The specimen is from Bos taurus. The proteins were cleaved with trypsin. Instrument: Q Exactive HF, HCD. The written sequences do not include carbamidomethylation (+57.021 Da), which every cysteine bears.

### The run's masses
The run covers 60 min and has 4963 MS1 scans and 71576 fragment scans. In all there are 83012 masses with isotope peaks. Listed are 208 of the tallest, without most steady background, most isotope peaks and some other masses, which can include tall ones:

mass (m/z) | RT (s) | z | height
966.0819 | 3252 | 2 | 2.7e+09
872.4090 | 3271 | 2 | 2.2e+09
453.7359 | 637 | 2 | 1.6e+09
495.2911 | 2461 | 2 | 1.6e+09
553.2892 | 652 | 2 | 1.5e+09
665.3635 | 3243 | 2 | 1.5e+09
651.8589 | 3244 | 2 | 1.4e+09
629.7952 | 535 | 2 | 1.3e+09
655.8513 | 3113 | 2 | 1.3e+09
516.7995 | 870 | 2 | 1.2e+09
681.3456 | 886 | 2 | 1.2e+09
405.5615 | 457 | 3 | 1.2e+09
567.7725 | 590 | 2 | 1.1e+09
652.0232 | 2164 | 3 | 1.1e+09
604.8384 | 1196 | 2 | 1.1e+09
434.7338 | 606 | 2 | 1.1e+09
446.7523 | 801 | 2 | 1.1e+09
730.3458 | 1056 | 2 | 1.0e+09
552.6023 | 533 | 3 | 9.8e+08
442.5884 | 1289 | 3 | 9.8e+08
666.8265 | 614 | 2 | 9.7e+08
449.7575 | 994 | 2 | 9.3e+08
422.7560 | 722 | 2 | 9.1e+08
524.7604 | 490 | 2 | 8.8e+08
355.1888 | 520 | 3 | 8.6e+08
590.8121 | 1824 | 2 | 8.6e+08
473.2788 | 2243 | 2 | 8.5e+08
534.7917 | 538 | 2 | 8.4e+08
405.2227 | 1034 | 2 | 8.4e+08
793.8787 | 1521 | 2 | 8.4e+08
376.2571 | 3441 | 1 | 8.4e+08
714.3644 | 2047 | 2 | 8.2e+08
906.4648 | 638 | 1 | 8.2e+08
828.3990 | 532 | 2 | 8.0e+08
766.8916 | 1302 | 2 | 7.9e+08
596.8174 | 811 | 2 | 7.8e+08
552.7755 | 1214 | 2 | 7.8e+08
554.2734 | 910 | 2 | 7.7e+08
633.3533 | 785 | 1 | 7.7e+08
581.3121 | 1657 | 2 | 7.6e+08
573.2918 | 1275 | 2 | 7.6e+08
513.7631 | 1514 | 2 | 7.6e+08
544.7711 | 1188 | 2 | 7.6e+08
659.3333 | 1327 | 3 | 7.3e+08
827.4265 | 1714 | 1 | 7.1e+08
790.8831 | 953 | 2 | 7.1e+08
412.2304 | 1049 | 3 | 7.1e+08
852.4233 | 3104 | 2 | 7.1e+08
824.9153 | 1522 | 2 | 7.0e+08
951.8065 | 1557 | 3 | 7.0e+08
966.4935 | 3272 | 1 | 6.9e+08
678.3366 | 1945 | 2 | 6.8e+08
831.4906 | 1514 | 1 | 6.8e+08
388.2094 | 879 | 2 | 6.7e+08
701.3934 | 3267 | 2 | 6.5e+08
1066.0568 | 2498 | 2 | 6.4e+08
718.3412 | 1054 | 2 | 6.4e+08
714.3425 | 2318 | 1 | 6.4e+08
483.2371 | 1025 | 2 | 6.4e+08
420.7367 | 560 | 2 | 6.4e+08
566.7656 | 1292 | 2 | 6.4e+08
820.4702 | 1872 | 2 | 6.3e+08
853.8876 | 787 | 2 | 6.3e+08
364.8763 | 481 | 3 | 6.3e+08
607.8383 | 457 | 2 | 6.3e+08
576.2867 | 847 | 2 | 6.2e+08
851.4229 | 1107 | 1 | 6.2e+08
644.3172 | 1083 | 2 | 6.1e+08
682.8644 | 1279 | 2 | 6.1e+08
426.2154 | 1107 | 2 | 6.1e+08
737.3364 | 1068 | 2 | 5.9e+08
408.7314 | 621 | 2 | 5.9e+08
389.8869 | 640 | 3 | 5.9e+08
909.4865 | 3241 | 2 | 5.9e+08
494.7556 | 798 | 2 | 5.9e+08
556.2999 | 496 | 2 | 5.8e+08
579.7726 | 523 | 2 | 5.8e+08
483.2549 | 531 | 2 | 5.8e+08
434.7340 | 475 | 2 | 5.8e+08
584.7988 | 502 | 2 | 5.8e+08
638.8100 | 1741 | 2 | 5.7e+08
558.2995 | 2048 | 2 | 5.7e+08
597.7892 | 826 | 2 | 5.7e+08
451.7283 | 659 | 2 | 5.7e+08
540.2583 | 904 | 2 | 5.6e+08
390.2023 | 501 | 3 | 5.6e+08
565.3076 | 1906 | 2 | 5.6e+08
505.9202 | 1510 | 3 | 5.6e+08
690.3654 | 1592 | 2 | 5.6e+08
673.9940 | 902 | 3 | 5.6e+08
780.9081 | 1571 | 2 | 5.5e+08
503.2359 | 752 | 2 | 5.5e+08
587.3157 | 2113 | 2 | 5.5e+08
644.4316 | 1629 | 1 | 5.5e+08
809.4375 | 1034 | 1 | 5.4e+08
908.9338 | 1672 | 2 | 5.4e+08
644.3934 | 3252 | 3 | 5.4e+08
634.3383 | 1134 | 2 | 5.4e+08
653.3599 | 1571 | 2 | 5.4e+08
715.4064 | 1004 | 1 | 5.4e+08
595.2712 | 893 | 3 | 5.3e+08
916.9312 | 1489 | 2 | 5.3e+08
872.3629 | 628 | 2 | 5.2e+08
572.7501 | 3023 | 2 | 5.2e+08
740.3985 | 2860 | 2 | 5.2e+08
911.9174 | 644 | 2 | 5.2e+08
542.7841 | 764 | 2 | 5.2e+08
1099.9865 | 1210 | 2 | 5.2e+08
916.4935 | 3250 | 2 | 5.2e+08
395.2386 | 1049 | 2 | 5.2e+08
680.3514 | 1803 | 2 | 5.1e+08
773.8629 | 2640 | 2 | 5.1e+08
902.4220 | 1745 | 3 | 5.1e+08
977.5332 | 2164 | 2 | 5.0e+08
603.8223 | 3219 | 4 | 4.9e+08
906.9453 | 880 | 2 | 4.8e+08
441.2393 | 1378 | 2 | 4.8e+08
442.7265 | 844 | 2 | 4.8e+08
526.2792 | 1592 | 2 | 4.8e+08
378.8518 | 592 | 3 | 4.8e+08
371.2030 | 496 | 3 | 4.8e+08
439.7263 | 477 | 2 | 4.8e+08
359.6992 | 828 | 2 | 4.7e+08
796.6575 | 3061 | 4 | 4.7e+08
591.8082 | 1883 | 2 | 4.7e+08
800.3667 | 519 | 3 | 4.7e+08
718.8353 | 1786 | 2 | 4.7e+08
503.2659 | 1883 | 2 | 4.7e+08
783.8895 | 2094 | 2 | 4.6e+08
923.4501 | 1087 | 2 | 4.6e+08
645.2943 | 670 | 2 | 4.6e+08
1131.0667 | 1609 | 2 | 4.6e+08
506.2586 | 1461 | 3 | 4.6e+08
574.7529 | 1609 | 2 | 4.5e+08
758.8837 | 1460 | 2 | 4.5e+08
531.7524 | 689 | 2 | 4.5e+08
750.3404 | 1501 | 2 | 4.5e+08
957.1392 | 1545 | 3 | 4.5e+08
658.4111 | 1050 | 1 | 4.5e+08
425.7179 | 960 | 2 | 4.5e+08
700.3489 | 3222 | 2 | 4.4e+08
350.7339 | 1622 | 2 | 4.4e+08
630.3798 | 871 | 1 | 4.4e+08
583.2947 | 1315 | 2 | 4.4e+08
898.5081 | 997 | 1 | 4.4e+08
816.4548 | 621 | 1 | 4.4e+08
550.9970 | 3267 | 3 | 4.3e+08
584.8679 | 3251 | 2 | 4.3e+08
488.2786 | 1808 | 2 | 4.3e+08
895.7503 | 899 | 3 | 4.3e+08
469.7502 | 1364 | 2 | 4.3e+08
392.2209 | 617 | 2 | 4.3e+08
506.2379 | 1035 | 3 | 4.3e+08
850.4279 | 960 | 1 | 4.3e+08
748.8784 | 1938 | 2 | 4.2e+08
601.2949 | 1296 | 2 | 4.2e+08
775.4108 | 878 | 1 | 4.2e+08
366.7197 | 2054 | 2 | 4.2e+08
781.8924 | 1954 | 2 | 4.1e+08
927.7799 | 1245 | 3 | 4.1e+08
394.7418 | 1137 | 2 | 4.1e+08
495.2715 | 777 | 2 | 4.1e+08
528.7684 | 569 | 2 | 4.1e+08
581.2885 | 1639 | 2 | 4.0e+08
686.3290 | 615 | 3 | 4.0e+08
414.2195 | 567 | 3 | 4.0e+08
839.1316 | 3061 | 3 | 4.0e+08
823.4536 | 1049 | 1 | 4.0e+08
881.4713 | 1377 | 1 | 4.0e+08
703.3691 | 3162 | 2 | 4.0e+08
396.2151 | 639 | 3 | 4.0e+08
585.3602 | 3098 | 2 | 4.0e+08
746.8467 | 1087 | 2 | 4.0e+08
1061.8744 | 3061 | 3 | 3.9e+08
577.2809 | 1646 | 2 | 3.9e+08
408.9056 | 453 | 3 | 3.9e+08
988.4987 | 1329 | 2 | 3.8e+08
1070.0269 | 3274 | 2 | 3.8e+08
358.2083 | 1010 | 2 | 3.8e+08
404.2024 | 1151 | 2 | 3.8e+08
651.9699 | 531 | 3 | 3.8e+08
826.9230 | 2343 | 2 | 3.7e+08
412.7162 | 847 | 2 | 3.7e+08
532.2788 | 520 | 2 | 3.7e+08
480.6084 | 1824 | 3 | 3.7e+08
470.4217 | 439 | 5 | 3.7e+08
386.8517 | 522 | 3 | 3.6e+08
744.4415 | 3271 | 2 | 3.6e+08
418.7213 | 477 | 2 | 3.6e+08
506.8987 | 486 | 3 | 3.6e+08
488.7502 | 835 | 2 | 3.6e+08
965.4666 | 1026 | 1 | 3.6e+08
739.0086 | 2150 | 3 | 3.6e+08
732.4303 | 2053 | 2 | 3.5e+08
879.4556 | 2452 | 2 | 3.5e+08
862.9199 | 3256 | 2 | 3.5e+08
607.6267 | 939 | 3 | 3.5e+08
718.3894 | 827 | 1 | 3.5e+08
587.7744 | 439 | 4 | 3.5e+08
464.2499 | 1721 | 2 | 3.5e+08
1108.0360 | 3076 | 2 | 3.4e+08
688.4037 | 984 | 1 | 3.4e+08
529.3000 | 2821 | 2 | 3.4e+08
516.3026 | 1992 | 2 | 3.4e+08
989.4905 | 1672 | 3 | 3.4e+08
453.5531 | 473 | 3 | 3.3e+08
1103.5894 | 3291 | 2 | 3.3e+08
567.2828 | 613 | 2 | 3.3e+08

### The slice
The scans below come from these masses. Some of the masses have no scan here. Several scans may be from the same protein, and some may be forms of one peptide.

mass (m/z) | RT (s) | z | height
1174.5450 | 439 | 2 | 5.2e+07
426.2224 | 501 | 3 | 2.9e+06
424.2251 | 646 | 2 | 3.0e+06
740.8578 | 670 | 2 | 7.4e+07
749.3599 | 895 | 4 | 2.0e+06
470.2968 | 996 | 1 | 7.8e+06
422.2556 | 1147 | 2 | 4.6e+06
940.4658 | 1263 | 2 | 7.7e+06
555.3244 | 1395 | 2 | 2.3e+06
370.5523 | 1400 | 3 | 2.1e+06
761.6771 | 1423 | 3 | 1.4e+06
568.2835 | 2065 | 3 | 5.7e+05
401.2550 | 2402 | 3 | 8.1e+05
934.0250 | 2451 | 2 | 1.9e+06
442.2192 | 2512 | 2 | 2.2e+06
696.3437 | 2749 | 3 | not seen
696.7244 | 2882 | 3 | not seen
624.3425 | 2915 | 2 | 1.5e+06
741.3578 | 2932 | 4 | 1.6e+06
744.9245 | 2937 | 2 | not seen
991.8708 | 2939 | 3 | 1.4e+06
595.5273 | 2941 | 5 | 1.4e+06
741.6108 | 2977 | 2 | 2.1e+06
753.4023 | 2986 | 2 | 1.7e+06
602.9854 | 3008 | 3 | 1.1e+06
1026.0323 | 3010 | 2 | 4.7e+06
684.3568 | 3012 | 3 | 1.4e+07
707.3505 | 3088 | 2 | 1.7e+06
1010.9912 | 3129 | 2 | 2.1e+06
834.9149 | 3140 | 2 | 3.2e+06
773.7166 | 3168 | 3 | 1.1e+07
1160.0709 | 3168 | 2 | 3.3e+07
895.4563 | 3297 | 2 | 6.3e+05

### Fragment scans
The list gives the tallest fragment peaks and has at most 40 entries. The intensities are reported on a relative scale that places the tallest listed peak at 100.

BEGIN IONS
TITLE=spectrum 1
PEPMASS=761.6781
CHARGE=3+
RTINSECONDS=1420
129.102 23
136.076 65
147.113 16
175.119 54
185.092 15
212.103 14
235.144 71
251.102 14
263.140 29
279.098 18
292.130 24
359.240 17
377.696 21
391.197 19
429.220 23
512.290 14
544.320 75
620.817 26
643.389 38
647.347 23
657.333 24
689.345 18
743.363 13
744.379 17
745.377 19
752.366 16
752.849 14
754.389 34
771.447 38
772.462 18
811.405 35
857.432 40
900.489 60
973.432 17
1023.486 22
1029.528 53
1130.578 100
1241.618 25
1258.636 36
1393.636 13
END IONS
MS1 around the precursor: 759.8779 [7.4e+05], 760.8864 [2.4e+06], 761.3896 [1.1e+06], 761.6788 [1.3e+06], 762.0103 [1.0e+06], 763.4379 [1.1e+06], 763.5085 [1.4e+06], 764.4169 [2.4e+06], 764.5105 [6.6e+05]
Assignments: 147.113: y1 +K | 689.345: y6 | 857.432: y8 +PA | 429.220: y8^2 | 279.098: b2 +YD | 129.102: y1-18 | 743.363: y7-17 | 251.102: a2 | 136.076: imm Y
ID: YDSNVSGHSSFGTSPAADNLEK
Posterior probability: 0.60
Protein: OCIA domain-containing protein 1 (Ociad1, Q5E948), if the peptide is right
Another precursor seems to contribute: VYQTEEQVGQAIR/2 at m/z 760.89, with 175.119: y1 | 263.140: b2 | 359.240: y3 | 391.197: b3 | 544.320: y5 | 643.389: y6 | 771.447: y7 | 900.489: y8 | 1029.528: y9 | 1130.578: y10 | 1258.636: y11

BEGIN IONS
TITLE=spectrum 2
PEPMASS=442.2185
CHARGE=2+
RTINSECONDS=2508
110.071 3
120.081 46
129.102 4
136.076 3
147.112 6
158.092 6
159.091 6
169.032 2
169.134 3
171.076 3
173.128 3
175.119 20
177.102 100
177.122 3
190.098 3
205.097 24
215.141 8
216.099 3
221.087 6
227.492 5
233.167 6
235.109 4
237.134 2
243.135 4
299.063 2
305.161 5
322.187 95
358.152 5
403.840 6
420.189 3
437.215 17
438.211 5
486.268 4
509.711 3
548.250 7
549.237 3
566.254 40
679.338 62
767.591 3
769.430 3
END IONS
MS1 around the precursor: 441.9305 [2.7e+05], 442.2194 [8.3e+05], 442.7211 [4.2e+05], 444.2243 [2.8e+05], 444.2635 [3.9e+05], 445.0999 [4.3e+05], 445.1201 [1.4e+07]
Assignments: 175.119: y1 +R | 322.187: y2 +F | 437.215: y3 +D | 566.254: y4 +E | 679.338: y5 +L | 205.097: b2 +GF | 158.092: y1-17 | 305.161: y2-17 | 420.189: y3-17 | 548.250: y4-18 | 177.102: a2 | 215.141: internal-LE-28 | 243.135: internal-LE | 120.081: imm F
ID: GFLEDFR
Posterior probability: 0.98
Protein: Epiplakin 1 (EPPK1, A0A3Q1LMV9)

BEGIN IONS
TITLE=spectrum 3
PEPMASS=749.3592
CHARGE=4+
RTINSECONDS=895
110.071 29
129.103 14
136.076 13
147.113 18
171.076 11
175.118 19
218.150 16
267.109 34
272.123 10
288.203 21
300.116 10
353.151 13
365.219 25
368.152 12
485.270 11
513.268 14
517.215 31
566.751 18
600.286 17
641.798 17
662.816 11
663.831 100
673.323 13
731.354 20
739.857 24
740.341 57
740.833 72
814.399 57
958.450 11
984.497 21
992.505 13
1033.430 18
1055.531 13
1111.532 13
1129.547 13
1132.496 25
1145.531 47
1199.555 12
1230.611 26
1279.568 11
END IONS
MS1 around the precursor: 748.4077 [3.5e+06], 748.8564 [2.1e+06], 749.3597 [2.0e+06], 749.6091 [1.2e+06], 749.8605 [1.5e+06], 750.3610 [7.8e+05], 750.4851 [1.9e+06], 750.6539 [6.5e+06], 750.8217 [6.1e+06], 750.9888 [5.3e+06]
Assignments: 147.113: y1 +K | 1111.532: y9 | 129.103: y1-18 | 1145.531: y22-17^2 | 110.071: imm H | 136.076: imm Y
ID: NSSYVHGGVDASGKPQEAVYGQNDIHHK
Posterior probability: 0.60
Protein: Ras GTPase-activating protein-binding protein 2 (G3BP2, F6R199), if the peptide is right
Another precursor seems to contribute: HETHGGEDVAVFAK/2 at m/z 748.86, with 218.150: y2 | 267.109: b2 | 365.219: y3 | 992.505: y10 | 1033.430: b10 | 1132.496: b11 | 1230.611: y12 | 1279.568: b12

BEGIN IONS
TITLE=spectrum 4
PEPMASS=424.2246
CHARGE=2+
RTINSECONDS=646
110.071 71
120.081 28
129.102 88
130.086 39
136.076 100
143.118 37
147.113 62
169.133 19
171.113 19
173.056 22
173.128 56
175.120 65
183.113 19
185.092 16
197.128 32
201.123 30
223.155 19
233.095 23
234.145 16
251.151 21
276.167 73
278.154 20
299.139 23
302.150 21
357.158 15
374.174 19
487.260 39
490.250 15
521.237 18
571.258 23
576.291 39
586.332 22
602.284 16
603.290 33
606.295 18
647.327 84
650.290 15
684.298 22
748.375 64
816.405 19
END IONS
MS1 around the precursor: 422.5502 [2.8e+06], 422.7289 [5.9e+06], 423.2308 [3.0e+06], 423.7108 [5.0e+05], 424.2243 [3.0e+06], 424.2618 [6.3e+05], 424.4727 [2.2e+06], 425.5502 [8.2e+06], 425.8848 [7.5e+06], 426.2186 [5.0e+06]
Assignments: 175.120: y1 +R | 576.291: y4 +CQL | 647.327: y5 +A | 748.375: y6 +T | 201.123: b2 +VT | 183.113: b2-18 | 173.128: a2
ID: VTACQLR
Posterior probability: 0.95
Protein: Epiplakin 1 (EPPK1, A0A3Q1LMV9)

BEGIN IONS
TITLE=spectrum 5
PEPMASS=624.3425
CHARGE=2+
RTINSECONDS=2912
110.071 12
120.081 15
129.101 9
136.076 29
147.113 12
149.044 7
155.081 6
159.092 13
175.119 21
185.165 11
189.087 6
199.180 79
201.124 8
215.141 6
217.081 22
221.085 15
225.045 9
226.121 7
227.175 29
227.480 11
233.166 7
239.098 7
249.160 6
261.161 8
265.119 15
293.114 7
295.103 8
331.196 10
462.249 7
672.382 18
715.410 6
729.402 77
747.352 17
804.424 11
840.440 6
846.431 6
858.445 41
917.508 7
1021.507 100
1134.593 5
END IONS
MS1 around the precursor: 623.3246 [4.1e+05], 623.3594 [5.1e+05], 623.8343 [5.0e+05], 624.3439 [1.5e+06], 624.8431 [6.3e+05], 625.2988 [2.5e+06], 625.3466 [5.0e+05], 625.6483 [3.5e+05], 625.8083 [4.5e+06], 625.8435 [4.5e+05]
Assignments: 175.119: y1 +R | 462.249: y3 +TW | 672.382: y5 +PL | 729.402: y6 +G | 858.445: y7 +E | 1021.507: y8 +Y | 1134.593: y9 +I | 227.175: b2 +LI | 840.440: y7-18 | 199.180: a2 | 155.081: internal-GP | 265.119: internal-YE-28 | 293.114: internal-YE | 136.076: imm Y | 159.092: imm W
ID: LIYEGPLTWR
Posterior probability: 0.99
Protein: Rho guanine nucleotide exchange factor 1 (ARHGEF1, A0AAA9TE39)

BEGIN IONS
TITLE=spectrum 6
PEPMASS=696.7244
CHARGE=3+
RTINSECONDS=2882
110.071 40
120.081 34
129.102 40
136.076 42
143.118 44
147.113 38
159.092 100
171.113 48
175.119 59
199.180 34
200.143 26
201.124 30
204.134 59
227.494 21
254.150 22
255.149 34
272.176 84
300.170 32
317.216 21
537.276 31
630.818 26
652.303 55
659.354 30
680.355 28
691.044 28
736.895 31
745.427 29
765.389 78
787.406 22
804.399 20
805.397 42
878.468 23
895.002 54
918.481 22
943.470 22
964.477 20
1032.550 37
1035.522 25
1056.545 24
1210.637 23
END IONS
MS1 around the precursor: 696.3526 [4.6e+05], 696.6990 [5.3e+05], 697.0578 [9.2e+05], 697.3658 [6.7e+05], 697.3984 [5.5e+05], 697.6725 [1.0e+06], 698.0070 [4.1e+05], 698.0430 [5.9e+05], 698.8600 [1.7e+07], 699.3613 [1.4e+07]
Assignments: 147.113: y1 +K | 204.134: y2 +G | 317.216: y3 +L | 745.427: y13^2 | 895.002: y16^2 +AID | 300.170: b2 +WL | 129.102: y1-18 | 272.176: a2 | 691.044: prec-17^3 | 110.071: imm H | 159.092: imm W
ID: WLAIDHENVRPDIVLLGK
Posterior probability: 0.90
Protein: Ornithine aminotransferase, mitochondrial (OAT, Q3ZCF5)

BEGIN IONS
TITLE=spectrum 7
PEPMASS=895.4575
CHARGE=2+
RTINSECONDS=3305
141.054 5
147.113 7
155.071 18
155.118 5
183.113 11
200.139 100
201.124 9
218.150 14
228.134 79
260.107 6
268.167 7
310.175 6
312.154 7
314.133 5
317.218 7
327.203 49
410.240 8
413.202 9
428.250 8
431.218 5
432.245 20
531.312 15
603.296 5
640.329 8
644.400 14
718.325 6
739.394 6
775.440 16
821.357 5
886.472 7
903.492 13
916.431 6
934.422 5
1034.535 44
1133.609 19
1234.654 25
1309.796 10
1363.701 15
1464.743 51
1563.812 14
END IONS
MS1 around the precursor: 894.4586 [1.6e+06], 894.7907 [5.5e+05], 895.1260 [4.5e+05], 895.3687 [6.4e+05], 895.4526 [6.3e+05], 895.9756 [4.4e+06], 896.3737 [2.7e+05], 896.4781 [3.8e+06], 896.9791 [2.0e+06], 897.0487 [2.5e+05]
Assignments: 147.113: y1 +K | 218.150: y2 +A | 317.218: y3 +V | 432.245: y4 +D | 531.312: y5 +V | 644.400: y6 +L | 775.440: y7 +M | 886.472: y8 +Q(-nh3) | 228.134: b2 +NL | 327.203: b3 +V | 428.250: b4 +T | 201.124: y2-17 | 310.175: b3-17 | 410.240: b4-18 | 640.329: b6-18 | 739.394: b7-18 | 200.139: a2
ID: NLVTETVM(ox)Q(-nh3)MLVDVAK
Posterior probability: 0.70
Protein: Glucose-6-phosphate isomerase (GPI, Q3ZBD7), if the peptide is right

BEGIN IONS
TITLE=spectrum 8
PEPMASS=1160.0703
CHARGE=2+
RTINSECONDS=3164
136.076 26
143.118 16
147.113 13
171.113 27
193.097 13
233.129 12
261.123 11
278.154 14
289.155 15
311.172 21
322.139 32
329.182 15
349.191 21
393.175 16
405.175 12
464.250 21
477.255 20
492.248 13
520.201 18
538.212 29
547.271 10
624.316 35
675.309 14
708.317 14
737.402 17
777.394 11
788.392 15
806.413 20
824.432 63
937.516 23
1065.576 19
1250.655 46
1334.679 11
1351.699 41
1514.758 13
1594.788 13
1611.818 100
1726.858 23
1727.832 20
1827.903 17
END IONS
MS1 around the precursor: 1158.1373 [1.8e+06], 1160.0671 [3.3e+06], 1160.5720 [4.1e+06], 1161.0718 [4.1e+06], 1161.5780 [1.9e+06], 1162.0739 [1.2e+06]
Assignments: 147.113: y1 +K | 278.154: y2 +M | 349.191: y3 +A | 624.316: y5 +FQ | 737.402: y6 +L | 824.432: y7 +S | 937.516: y8 +I | 1065.576: y9 +Q | 1250.655: y11 +GQ | 1351.699: y12 +T | 1514.758: y13 +Y | 1611.818: y14 +P | 806.413: y14^2 | 1726.858: y15 +D | 1827.903: y16 +T | 171.113: b2 +AV | 329.182: b4 +TG | 492.248: b5 +Y | 708.317: b7 +TD | 261.123: y2-17 | 1334.679: y12-17 | 1594.788: y14-17 | 311.172: b4-18 | 143.118: a2 | 464.250: a5 | 322.139: internal-TGY | 675.309: internal-PYTGQQ | 136.076: imm Y
ID: AVTGYTDPYTGQQISLFQAMK
Posterior probability: 0.99
Protein: Epiplakin 1 (EPPK1, A0A3Q1LMV9)

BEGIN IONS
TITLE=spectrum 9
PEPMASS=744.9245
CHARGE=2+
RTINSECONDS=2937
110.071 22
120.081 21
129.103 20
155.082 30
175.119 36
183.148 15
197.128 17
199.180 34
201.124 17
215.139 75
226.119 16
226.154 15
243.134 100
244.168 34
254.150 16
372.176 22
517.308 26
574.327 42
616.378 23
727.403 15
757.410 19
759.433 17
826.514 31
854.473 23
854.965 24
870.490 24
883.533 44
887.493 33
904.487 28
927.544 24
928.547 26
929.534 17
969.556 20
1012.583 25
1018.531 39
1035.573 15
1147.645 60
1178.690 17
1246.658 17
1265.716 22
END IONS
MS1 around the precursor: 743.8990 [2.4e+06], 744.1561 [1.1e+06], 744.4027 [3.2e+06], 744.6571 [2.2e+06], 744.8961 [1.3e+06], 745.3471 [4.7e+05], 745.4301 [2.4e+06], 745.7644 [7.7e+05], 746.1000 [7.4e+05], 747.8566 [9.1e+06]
Assignments: 244.168: y2 +PK | 1147.645: y10 | 574.327: y10^2 | 243.134: b2 +EL | 129.103: y1-18 | 226.154: y2-18 | 215.139: a2 | 110.071: imm H
ID: ELVPQDILHSLPK
Posterior probability: 0.90
Protein: Rho guanine nucleotide exchange factor 1 (ARHGEF1, A0AAA9TE39)

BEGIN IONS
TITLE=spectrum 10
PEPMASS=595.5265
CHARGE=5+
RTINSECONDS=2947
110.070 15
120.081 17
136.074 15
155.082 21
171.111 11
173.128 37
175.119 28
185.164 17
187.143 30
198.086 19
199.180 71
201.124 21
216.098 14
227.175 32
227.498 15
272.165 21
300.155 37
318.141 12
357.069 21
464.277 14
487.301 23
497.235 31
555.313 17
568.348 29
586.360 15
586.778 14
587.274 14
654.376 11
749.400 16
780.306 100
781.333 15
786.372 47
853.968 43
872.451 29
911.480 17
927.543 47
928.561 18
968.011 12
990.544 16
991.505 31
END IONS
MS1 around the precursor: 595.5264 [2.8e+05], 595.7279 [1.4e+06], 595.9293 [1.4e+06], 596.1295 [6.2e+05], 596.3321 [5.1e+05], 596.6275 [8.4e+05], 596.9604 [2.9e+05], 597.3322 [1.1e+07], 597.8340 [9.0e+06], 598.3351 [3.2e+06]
Assignments: 175.119: y1 +R | 487.301: y4 +ALQ | 586.360: y5 +V | 927.543: y8 +PML | 464.277: y8^2 | 853.968: y15^2 | 911.480: y16^2 +D | 968.011: y17^2 +I | 227.175: b2 +LL | 555.313: b5 +EAQ | 654.376: b6 +V | 199.180: a2 | 198.086: internal-TGG-18 | 216.098: internal-TGG | 110.070: imm H
ID: LLEAQVATGGVIDPTGHHHLPMLVALQR
Posterior probability: 0.90
Protein: Epiplakin 1 (EPPK1, A0A3Q1LMV9)

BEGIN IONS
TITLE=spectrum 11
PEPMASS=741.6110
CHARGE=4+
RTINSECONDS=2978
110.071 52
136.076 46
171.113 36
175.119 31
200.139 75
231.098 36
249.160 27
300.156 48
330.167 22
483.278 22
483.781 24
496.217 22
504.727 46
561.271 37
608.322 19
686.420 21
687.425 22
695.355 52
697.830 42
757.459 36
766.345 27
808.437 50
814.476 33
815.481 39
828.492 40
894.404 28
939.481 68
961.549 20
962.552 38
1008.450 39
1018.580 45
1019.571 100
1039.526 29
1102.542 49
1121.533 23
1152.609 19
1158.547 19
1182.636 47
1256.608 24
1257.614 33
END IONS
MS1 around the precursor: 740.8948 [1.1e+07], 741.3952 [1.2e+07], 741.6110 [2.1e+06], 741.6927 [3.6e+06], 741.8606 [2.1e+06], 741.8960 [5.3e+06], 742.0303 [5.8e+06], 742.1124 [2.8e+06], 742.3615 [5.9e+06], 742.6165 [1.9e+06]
Assignments: nothing assigned
ID: not identified

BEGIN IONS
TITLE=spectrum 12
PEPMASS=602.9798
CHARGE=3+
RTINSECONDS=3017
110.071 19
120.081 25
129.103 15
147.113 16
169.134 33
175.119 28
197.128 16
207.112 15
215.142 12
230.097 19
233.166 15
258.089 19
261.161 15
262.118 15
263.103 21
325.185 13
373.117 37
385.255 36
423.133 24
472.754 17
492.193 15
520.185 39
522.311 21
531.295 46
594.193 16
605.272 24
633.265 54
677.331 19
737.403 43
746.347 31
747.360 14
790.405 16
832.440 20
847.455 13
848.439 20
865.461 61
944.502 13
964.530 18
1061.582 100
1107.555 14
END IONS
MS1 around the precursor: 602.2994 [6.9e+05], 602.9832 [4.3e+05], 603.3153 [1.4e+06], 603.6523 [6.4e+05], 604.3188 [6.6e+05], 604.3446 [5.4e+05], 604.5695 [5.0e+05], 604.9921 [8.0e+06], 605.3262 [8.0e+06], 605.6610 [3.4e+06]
Assignments: 175.119: y1 +R | 385.255: y3 +PI | 522.311: y4 +H | 737.403: y6 +SQ | 865.461: y7 +Q | 964.530: y8 +V | 1061.582: y9 +P | 531.295: y9^2 | 258.089: b2 +PC | 373.117: b3 +D | 520.185: b4 +F | 633.265: b5 +L | 746.347: b6 +I | 847.455: y7-18 | 848.439: y7-17 | 230.097: a2 | 492.193: a4 | 605.272: a5 | 169.134: internal-PV-28 | 197.128: internal-PV | 233.166: internal-FL-28 | 261.161: internal-FL | 263.103: internal-DF | 325.185: internal-PVQ | 423.133: internal-CDF | 677.331: internal-PVQSQH | 110.071: imm H | 120.081: imm F
ID: PCDFLIPVQSQHPIR
Posterior probability: 0.99
Protein: Glucose-6-phosphate isomerase (GPI, Q3ZBD7)

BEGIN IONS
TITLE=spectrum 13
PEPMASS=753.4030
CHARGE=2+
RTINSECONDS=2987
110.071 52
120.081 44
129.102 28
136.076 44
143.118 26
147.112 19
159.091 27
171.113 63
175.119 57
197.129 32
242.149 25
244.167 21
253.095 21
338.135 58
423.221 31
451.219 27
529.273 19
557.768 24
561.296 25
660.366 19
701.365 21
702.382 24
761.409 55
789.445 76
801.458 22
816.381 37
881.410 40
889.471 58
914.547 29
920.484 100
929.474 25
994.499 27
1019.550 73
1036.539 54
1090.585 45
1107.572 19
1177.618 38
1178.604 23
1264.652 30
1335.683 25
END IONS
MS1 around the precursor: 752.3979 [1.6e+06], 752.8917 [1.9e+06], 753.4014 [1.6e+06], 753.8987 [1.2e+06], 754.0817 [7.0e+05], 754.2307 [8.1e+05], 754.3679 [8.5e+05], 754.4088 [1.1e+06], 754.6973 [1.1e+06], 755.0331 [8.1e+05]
Assignments: 175.119: y1 +R | 789.445: y7 | 920.484: y8 +M | 1019.550: y9 +V | 1090.585: y10 +A | 1177.618: y11 +S | 1264.652: y12 +S | 1335.683: y13 +A | 171.113: b2 +VA | 242.149: b3 +A | 143.118: a2
ID: VAASSAVMGLIETTR
Posterior probability: 0.99
Protein: Enoyl-CoA hydratase domain-containing protein 2, mitochondrial (ECHDC2, Q2TBT3)

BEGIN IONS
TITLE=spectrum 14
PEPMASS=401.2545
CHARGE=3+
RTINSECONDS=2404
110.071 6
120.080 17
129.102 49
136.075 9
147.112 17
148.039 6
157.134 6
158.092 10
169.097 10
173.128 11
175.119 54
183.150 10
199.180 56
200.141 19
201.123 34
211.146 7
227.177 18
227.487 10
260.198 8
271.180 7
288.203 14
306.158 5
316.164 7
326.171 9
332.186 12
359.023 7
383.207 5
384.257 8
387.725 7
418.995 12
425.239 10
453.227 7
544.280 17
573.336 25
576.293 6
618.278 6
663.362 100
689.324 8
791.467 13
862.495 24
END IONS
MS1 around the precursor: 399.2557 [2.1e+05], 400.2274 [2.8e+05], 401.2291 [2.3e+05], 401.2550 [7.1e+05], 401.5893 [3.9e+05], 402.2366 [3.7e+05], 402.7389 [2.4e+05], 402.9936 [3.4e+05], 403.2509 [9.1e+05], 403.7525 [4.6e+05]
Assignments: 175.119: y1 +R | 453.227: y3 +MF | 663.362: y5 +PI | 332.186: y5^2 | 791.467: y6 +K | 862.495: y7 +A | 227.177: b2 +IL | 158.092: y1-17 | 387.725: y6-17^2 | 199.180: a2 | 200.141: internal-AK | 120.080: imm F
ID: ILIAKPIMFR
Posterior probability: 0.95
Protein: Ras GTPase-activating protein-binding protein 2 (G3BP2, F6R199)

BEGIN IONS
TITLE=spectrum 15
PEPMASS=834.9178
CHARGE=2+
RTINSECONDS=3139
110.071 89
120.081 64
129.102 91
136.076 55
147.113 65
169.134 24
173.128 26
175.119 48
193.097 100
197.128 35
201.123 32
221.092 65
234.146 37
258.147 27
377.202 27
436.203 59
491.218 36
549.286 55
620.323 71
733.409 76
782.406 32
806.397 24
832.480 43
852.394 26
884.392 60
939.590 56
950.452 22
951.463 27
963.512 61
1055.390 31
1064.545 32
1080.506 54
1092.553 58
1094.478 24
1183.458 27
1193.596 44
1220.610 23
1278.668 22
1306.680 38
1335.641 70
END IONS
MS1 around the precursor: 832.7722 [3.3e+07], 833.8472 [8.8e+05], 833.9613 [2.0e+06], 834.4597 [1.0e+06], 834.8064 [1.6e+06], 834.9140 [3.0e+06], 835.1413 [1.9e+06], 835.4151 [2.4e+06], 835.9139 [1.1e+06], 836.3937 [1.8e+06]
Assignments: 147.113: y1 +K | 234.146: y2 +S | 436.203: y4 +SD | 549.286: y5 +L | 620.323: y6 +A | 733.409: y7 +L | 832.480: y8 +V | 963.512: y9 +M | 1092.553: y10 +E | 1220.610: y11 +Q | 1335.641: y12 +D | 806.397: y14^2 +YI | 221.092: b2 +GY | 129.102: y1-18 | 193.097: a2 | 173.128: internal-LS-28 | 201.123: internal-LS | 136.076: imm Y
ID: GYIDQEMVLALSDSK
Posterior probability: 0.90
Protein: Epiplakin 1 (EPPK1, A0A3Q1LMV9)

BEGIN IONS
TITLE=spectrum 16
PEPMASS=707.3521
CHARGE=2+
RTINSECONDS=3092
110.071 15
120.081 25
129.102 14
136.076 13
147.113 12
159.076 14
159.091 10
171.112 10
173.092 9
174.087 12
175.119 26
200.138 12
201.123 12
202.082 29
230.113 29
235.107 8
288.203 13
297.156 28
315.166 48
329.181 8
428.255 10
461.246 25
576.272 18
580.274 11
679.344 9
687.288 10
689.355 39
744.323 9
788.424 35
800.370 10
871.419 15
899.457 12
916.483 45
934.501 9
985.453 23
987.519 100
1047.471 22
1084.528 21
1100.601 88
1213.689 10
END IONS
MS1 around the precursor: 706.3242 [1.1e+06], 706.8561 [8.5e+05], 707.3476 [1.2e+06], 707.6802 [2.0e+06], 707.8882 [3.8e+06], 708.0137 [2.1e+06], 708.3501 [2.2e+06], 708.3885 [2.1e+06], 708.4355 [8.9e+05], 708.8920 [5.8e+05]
Assignments: 175.119: y1 +R | 687.288: y5 | 800.370: y6 +I | 871.419: y7 +A | 985.453: y8 +N | 1084.528: y9 +V | 159.076: b2 +SA | 230.113: b3 +A | 329.181: b4 +V | 428.255: b5 +V | 136.076: imm Y
ID: SAAVVNAISMYMR via the M+1 peak
Posterior probability: 0.99
Protein: Rho guanine nucleotide exchange factor 1 (ARHGEF1, A0AAA9TE39)

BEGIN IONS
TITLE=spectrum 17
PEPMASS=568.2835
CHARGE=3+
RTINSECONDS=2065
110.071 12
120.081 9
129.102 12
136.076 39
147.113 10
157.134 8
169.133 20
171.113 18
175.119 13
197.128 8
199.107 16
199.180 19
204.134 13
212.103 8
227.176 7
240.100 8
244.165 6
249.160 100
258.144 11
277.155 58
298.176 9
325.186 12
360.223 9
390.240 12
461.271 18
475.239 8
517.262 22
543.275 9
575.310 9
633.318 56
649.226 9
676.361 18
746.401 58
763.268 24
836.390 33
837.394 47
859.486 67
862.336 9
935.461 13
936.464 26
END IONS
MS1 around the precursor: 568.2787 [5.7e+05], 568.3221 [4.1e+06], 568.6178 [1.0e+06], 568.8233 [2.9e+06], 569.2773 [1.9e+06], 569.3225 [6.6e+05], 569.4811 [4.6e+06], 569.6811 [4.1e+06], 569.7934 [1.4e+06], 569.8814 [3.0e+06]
Assignments: 175.119: y1 +R | 475.239: y3 +YH | 157.134: a2 | 110.071: imm H | 136.076: imm Y
ID: AIIHQYMEEIYHR
Posterior probability: 0.50
Could also be: HMDLKQMELDTAAAK via the M+1 peak 0.10
The evidence is split between these peptides.
Protein: Squalene synthase (FDFT1, Q32KR6), if the peptide is right

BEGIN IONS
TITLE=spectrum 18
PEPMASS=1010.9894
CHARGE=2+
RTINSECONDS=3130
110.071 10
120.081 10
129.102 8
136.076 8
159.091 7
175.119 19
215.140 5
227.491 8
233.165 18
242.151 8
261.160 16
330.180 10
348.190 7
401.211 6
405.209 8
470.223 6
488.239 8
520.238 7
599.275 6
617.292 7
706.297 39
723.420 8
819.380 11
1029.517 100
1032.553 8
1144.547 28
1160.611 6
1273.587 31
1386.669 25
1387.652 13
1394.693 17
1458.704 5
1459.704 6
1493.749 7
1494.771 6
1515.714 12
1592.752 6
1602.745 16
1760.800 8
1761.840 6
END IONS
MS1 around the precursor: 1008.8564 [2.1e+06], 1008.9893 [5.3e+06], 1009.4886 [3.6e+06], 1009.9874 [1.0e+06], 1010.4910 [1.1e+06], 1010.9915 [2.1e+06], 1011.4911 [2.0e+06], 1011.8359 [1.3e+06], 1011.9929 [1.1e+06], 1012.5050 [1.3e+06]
Assignments: 175.119: y1 +R | 405.209: y3 +TE | 520.238: y4 +D | 706.297: y6 +GE | 819.380: y7 +I | 1029.517: y9 +PL | 1144.547: y10 +D | 1273.587: y11 +E | 1386.669: y12 +L | 1515.714: y13 +E | 1602.745: y14 +S | 1760.800: y16 +SA | 261.160: b2 +LF | 348.190: b3 +S | 330.180: b3-18 | 401.211: b4-18 | 617.292: b6-18 | 233.165: a2 | 120.081: imm F
ID: LFSASELEDPLIGEDTER
Posterior probability: 0.99
Protein: a variant or close relative of Squalene synthase (FDFT1, Q32KR6)

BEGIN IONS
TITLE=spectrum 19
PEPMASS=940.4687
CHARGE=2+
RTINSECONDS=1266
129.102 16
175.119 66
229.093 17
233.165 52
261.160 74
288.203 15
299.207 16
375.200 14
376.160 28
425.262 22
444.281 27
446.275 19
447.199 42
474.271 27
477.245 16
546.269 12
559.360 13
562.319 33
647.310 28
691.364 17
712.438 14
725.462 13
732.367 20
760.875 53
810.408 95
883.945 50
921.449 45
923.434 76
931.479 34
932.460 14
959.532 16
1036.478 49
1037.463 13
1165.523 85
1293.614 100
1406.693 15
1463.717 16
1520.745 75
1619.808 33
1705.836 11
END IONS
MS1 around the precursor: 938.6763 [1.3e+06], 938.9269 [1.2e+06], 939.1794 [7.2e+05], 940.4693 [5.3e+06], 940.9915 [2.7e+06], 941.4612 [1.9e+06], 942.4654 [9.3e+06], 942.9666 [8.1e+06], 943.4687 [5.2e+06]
Assignments: 175.119: y1 +R | 288.203: y2 +L | 425.262: y3 +H | 562.319: y4 +H | 691.364: y5 +E | 1293.614: y10 | 647.310: y10^2 | 1406.693: y11 +I | 1463.717: y12 +G | 732.367: y12^2 | 1520.745: y13 +G | 760.875: y13^2 | 1619.808: y14 +V | 810.408: y14^2 | 883.945: y15^2 +F | 261.160: b2 +LF | 474.271: b5 +VGG | 1705.836: b15 | 233.165: a2 | 931.479: prec-18^2
ID: LFVGGIT(-h2o)EDM(ox)KEHHLR
Posterior probability: 0.40
Could also be: LFVGGITED(-h2o)M(ox)KEHHLR 0.20; LFVGGITE(-h2o)DM(ox)KEHHLR 0.20
Localization is not certain.
Protein: RRM domain-containing protein (LOC112443416, A0ABI0P441)

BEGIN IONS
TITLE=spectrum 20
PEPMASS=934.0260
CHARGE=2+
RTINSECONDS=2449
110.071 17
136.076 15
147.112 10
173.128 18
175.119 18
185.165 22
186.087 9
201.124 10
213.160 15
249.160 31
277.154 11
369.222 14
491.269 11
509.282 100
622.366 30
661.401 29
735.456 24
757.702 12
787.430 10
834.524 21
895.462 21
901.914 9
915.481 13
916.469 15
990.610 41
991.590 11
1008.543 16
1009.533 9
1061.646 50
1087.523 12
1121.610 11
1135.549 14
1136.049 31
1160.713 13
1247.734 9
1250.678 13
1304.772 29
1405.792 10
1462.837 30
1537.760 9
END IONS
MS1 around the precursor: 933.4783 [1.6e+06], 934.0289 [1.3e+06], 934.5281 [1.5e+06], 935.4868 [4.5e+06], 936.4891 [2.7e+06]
Assignments: 147.112: y1 +K | 509.282: y5 | 622.366: y6 +L | 735.456: y7 +L | 834.524: y8 +V | 990.610: y10 +GV | 1061.646: y11 +A | 1160.713: y12 +V | 1247.734: y13 +S | 1304.772: y14 +G | 1462.837: y16 +GT | 277.154: b2 +YL | 787.430: y17-17^2 | 249.160: a2 | 185.165: internal-VL-28 | 186.087: internal-QG | 213.160: internal-VL | 110.071: imm H | 136.076: imm Y
ID: YLQGTGSVAGVVLLPAGHK
Posterior probability: 0.99
Protein: Epiplakin 1 (EPPK1, A0A3Q1LMV9)

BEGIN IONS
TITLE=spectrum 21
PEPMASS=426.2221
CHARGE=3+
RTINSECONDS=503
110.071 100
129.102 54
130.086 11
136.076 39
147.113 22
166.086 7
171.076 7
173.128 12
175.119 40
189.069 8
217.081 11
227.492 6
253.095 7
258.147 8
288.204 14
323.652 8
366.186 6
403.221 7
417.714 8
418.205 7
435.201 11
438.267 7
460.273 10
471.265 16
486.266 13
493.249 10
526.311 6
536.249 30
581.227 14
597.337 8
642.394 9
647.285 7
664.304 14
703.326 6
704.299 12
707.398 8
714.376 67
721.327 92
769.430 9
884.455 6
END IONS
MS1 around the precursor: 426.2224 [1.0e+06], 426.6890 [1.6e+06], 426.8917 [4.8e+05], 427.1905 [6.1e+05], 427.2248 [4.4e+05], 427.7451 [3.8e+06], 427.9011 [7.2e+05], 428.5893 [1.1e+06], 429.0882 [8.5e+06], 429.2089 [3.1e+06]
Assignments: 147.113: y1 +K | 460.273: y4 +ALE | 597.337: y5 +H | 769.430: y7 +TA | 884.455: y8 +D | 493.249: y9^2 +T | 129.102: y1-18 | 130.086: y1-17 | 258.147: y2-18 | 110.071: imm H | 136.076: imm Y
ID: YKTDTAHALEK
Posterior probability: 0.99
Protein: Epiplakin 1 (EPPK1, A0A3Q1LMV9)

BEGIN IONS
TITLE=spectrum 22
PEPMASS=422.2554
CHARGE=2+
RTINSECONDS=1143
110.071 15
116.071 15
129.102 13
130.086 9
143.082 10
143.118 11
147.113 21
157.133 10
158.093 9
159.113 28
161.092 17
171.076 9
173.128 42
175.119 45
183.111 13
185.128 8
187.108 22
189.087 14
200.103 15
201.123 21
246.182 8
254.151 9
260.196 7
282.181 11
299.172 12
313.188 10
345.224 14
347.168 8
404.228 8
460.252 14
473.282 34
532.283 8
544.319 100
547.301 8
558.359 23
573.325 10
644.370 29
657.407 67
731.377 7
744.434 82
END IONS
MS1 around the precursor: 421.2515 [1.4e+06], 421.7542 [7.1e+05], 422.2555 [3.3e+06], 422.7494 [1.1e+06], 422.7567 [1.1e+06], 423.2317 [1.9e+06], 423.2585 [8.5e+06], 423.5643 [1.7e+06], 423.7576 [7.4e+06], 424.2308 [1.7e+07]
Assignments: 175.119: y1 +R | 345.224: y3 +AV | 473.282: y4 +Q | 544.319: y5 +A | 657.407: y6 +I | 744.434: y7 +S | 187.108: b2 +VS | 158.093: y1-17 | 282.181: b3-18 | 159.113: a2 | 157.133: internal-IA-28 | 173.128: internal-SI-28 | 183.111: internal-SI-18 | 185.128: internal-IA | 200.103: internal-AQ | 201.123: internal-SI | 299.172: internal-QAV | 313.188: internal-IAQ
ID: VSIAQAVR
Posterior probability: 0.99
Protein: Epiplakin 1 (EPPK1, A0A3Q1LMV9)

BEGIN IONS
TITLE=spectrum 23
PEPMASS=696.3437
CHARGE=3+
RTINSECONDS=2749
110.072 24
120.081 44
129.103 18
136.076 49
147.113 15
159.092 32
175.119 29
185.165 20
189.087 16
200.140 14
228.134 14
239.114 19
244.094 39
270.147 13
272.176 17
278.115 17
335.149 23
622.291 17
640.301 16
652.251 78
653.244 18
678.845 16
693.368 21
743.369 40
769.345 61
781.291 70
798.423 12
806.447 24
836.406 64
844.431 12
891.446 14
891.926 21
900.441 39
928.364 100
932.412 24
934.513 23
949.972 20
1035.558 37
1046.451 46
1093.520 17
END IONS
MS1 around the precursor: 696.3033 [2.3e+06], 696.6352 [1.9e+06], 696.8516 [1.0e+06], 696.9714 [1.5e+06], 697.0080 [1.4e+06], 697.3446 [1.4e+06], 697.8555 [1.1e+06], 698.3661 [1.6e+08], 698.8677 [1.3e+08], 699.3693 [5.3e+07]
Assignments: 175.119: y1 +R | 272.176: y2 +P | 798.423: y7 | 678.845: y11^2 | 743.369: y12^2 +E | 900.441: y14^2 +QW | 949.972: y15^2 +V | 189.087: b2 +ST | 836.406: b13^2 | 891.446: y14-18^2 | 891.926: y14-17^2 | 270.147: b3-18 | 159.092: imm W
ID: STVQWEELCRPWVSGPR
Posterior probability: 0.99
Protein: Coagulation factor XIII A chain (F13A1, F1MW44)

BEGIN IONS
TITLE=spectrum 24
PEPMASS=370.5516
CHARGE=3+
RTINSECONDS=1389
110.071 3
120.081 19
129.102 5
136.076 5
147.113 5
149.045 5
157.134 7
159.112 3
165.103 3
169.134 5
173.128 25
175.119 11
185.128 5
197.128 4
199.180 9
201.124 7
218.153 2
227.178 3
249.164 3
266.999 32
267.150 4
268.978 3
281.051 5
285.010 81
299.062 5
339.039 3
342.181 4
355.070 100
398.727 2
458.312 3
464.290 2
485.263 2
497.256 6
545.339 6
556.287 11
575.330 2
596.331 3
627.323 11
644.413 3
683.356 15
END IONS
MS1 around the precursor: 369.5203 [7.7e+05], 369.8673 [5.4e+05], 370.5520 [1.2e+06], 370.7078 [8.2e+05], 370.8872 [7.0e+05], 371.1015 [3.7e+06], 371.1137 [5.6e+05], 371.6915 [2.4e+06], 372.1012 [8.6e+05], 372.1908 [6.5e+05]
Assignments: 175.119: y1 +R | 497.256: y4 +QHG | 596.331: y5 +V | 683.356: y6 +S | 342.181: y6^2 | 398.727: y7^2 +L | 201.124: b2 +SL | 173.128: a2 | 110.071: imm H
ID: SLLLSVQHGR
Posterior probability: 0.99
Protein: Epiplakin 1 (EPPK1, A0A3Q1LMV9)

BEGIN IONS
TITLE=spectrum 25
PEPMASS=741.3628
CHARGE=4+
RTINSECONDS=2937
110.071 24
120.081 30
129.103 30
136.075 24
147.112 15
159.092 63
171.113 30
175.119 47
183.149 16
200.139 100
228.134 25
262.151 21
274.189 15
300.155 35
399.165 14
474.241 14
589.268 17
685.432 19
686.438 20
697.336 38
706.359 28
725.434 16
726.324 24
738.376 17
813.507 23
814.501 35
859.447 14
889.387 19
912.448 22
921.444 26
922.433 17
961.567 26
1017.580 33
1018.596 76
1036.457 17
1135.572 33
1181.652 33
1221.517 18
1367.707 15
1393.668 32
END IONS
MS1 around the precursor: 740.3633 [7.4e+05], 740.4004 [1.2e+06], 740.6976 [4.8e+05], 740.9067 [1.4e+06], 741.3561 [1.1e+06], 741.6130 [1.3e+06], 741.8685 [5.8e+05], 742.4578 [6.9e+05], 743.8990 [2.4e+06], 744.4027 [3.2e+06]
Assignments: 175.119: y1 +R | 474.241: y4 +QNG | 589.268: y5 +D | 726.324: y6 +H | 889.387: y7 +Y | 1036.457: y8 +F | 1393.668: y11 +PFL | 697.336: y11^2 | 859.447: y14^2 +PVK | 738.376: y18^3 | 912.448: y22^3 | 228.134: b2 +NI | 200.139: a2 | 110.071: imm H | 120.081: imm F | 136.075: imm Y
ID: NIMDLYHQTEPVKPFLFYHDQNGR
Posterior probability: 0.90
Protein: Interleukin-1 (IL36A, A0AAA9TVE5)

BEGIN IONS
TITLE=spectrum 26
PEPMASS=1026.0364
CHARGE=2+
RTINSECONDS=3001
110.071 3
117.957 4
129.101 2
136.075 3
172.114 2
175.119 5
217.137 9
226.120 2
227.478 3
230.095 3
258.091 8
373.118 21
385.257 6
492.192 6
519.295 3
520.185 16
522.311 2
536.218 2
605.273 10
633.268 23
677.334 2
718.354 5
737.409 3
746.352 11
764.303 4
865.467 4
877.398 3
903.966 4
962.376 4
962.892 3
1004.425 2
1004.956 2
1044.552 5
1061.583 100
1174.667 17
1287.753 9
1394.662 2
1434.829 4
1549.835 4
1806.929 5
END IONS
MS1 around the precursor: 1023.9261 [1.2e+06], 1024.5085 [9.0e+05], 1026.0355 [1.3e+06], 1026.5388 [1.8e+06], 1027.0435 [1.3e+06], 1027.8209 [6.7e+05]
Compared with scan 12, this peptide measures about 244.14 Da heavier. Recurring here: scan 12's y1, y3, y4, y6, y7 and y9. Shifted by that mass: that scan's b5 to 877.398 (b7 here).
Assignments: 175.119: y1 +R | 385.257: y3 +PI | 522.311: y4 +H | 737.409: y6 +SQ | 865.467: y7 +Q | 1061.583: y9 +PV | 1174.667: y10 +I | 1287.753: y11 +L | 1434.829: y12 +F | 1549.835: y13 +D | 1806.929: y15 +PC | 903.966: y15^2 | 764.303: b6 | 877.398: b7 +L | 1044.552: y9-17 | 217.137: a2 | 230.095: internal-PC-28 | 258.091: internal-PC | 373.118: internal-PCD | 520.185: internal-PCDF | 536.218: internal-CDFL | 633.268: internal-PCDFL | 677.334: internal-PVQSQH | 746.352: internal-PCDFLI | 110.071: imm H
ID: MIPCDFLIPVQSQHPIR
Posterior probability: 0.99
Protein: Glucose-6-phosphate isomerase (GPI, Q3ZBD7)

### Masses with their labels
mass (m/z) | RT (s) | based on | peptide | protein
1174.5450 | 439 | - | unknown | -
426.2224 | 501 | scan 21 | YKTDTAHALEK | EPPK1
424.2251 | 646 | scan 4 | VTACQLR | EPPK1
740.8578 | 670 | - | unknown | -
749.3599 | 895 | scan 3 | NSSYVHGGVDASGKPQEAVYGQNDIHHK (uncertain) | G3BP2, if the peptide is right
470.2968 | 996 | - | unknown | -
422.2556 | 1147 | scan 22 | VSIAQAVR | EPPK1
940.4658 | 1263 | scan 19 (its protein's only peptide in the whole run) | LFVGGIT(-h2o)EDM(ox)KEHHLR (site uncertain) | RRM domain-containing protein (A0ABI0P441) (rests on one peptide)
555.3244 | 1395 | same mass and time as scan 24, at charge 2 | SLLLSVQHGR | EPPK1
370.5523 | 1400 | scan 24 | SLLLSVQHGR | EPPK1
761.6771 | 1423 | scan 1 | YDSNVSGHSSFGTSPAADNLEK (uncertain) | Ociad1, if the peptide is right
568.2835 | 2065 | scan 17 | AIIHQYMEEIYHR (uncertain) | FDFT1, if the peptide is right
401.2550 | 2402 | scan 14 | ILIAKPIMFR | G3BP2
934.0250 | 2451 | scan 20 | YLQGTGSVAGVVLLPAGHK | EPPK1
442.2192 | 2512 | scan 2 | GFLEDFR | EPPK1
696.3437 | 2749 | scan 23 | STVQWEELCRPWVSGPR | F13A1
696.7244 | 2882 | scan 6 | WLAIDHENVRPDIVLLGK | OAT
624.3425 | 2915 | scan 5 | LIYEGPLTWR | ARHGEF1
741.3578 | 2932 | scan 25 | NIMDLYHQTEPVKPFLFYHDQNGR | IL36A
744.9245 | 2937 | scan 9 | ELVPQDILHSLPK | ARHGEF1
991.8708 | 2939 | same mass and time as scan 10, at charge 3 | LLEAQVATGGVIDPTGHHHLPMLVALQR | EPPK1
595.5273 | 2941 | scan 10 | LLEAQVATGGVIDPTGHHHLPMLVALQR | EPPK1
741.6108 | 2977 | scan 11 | unknown | -
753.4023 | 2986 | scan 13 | VAASSAVMGLIETTR | ECHDC2
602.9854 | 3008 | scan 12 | PCDFLIPVQSQHPIR | GPI
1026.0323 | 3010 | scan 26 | MIPCDFLIPVQSQHPIR | GPI
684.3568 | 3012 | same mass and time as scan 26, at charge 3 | MIPCDFLIPVQSQHPIR | GPI
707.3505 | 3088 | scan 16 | SAAVVNAISMYMR via the M+1 peak | ARHGEF1
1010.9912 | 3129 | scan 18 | LFSASELEDPLIGEDTER | a variant or close relative of FDFT1
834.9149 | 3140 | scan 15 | GYIDQEMVLALSDSK | EPPK1
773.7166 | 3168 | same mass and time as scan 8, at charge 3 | AVTGYTDPYTGQQISLFQAMK | EPPK1
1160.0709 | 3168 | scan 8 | AVTGYTDPYTGQQISLFQAMK | EPPK1
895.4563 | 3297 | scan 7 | NLVTETVM(ox)Q(-nh3)MLVDVAK (uncertain) | GPI, if the peptide is right

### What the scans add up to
- Scans 2, 4, 8, 10, 15, 20, 21, 22 and 24: 9 peptides of Epiplakin 1 (EPPK1, A0A3Q1LMV9). These scans cover residues 279-297, 687-707, 816-825, 887-893, 1039-1081, 1159-1165, 1259-1266 and 2141-2151 of its 3449 residues.
- Scans 5, 9 and 16: 3 peptides of Rho guanine nucleotide exchange factor 1 (ARHGEF1, A0AAA9TE39). These scans cover residues 343-355, 528-540 and 776-785 of its 1040 residues.
- Scans 12 and 26: 2 peptides of Glucose-6-phosphate isomerase (GPI, Q3ZBD7). These scans cover residues 401-417 of its 557 residues. Scan 7 may belong here too.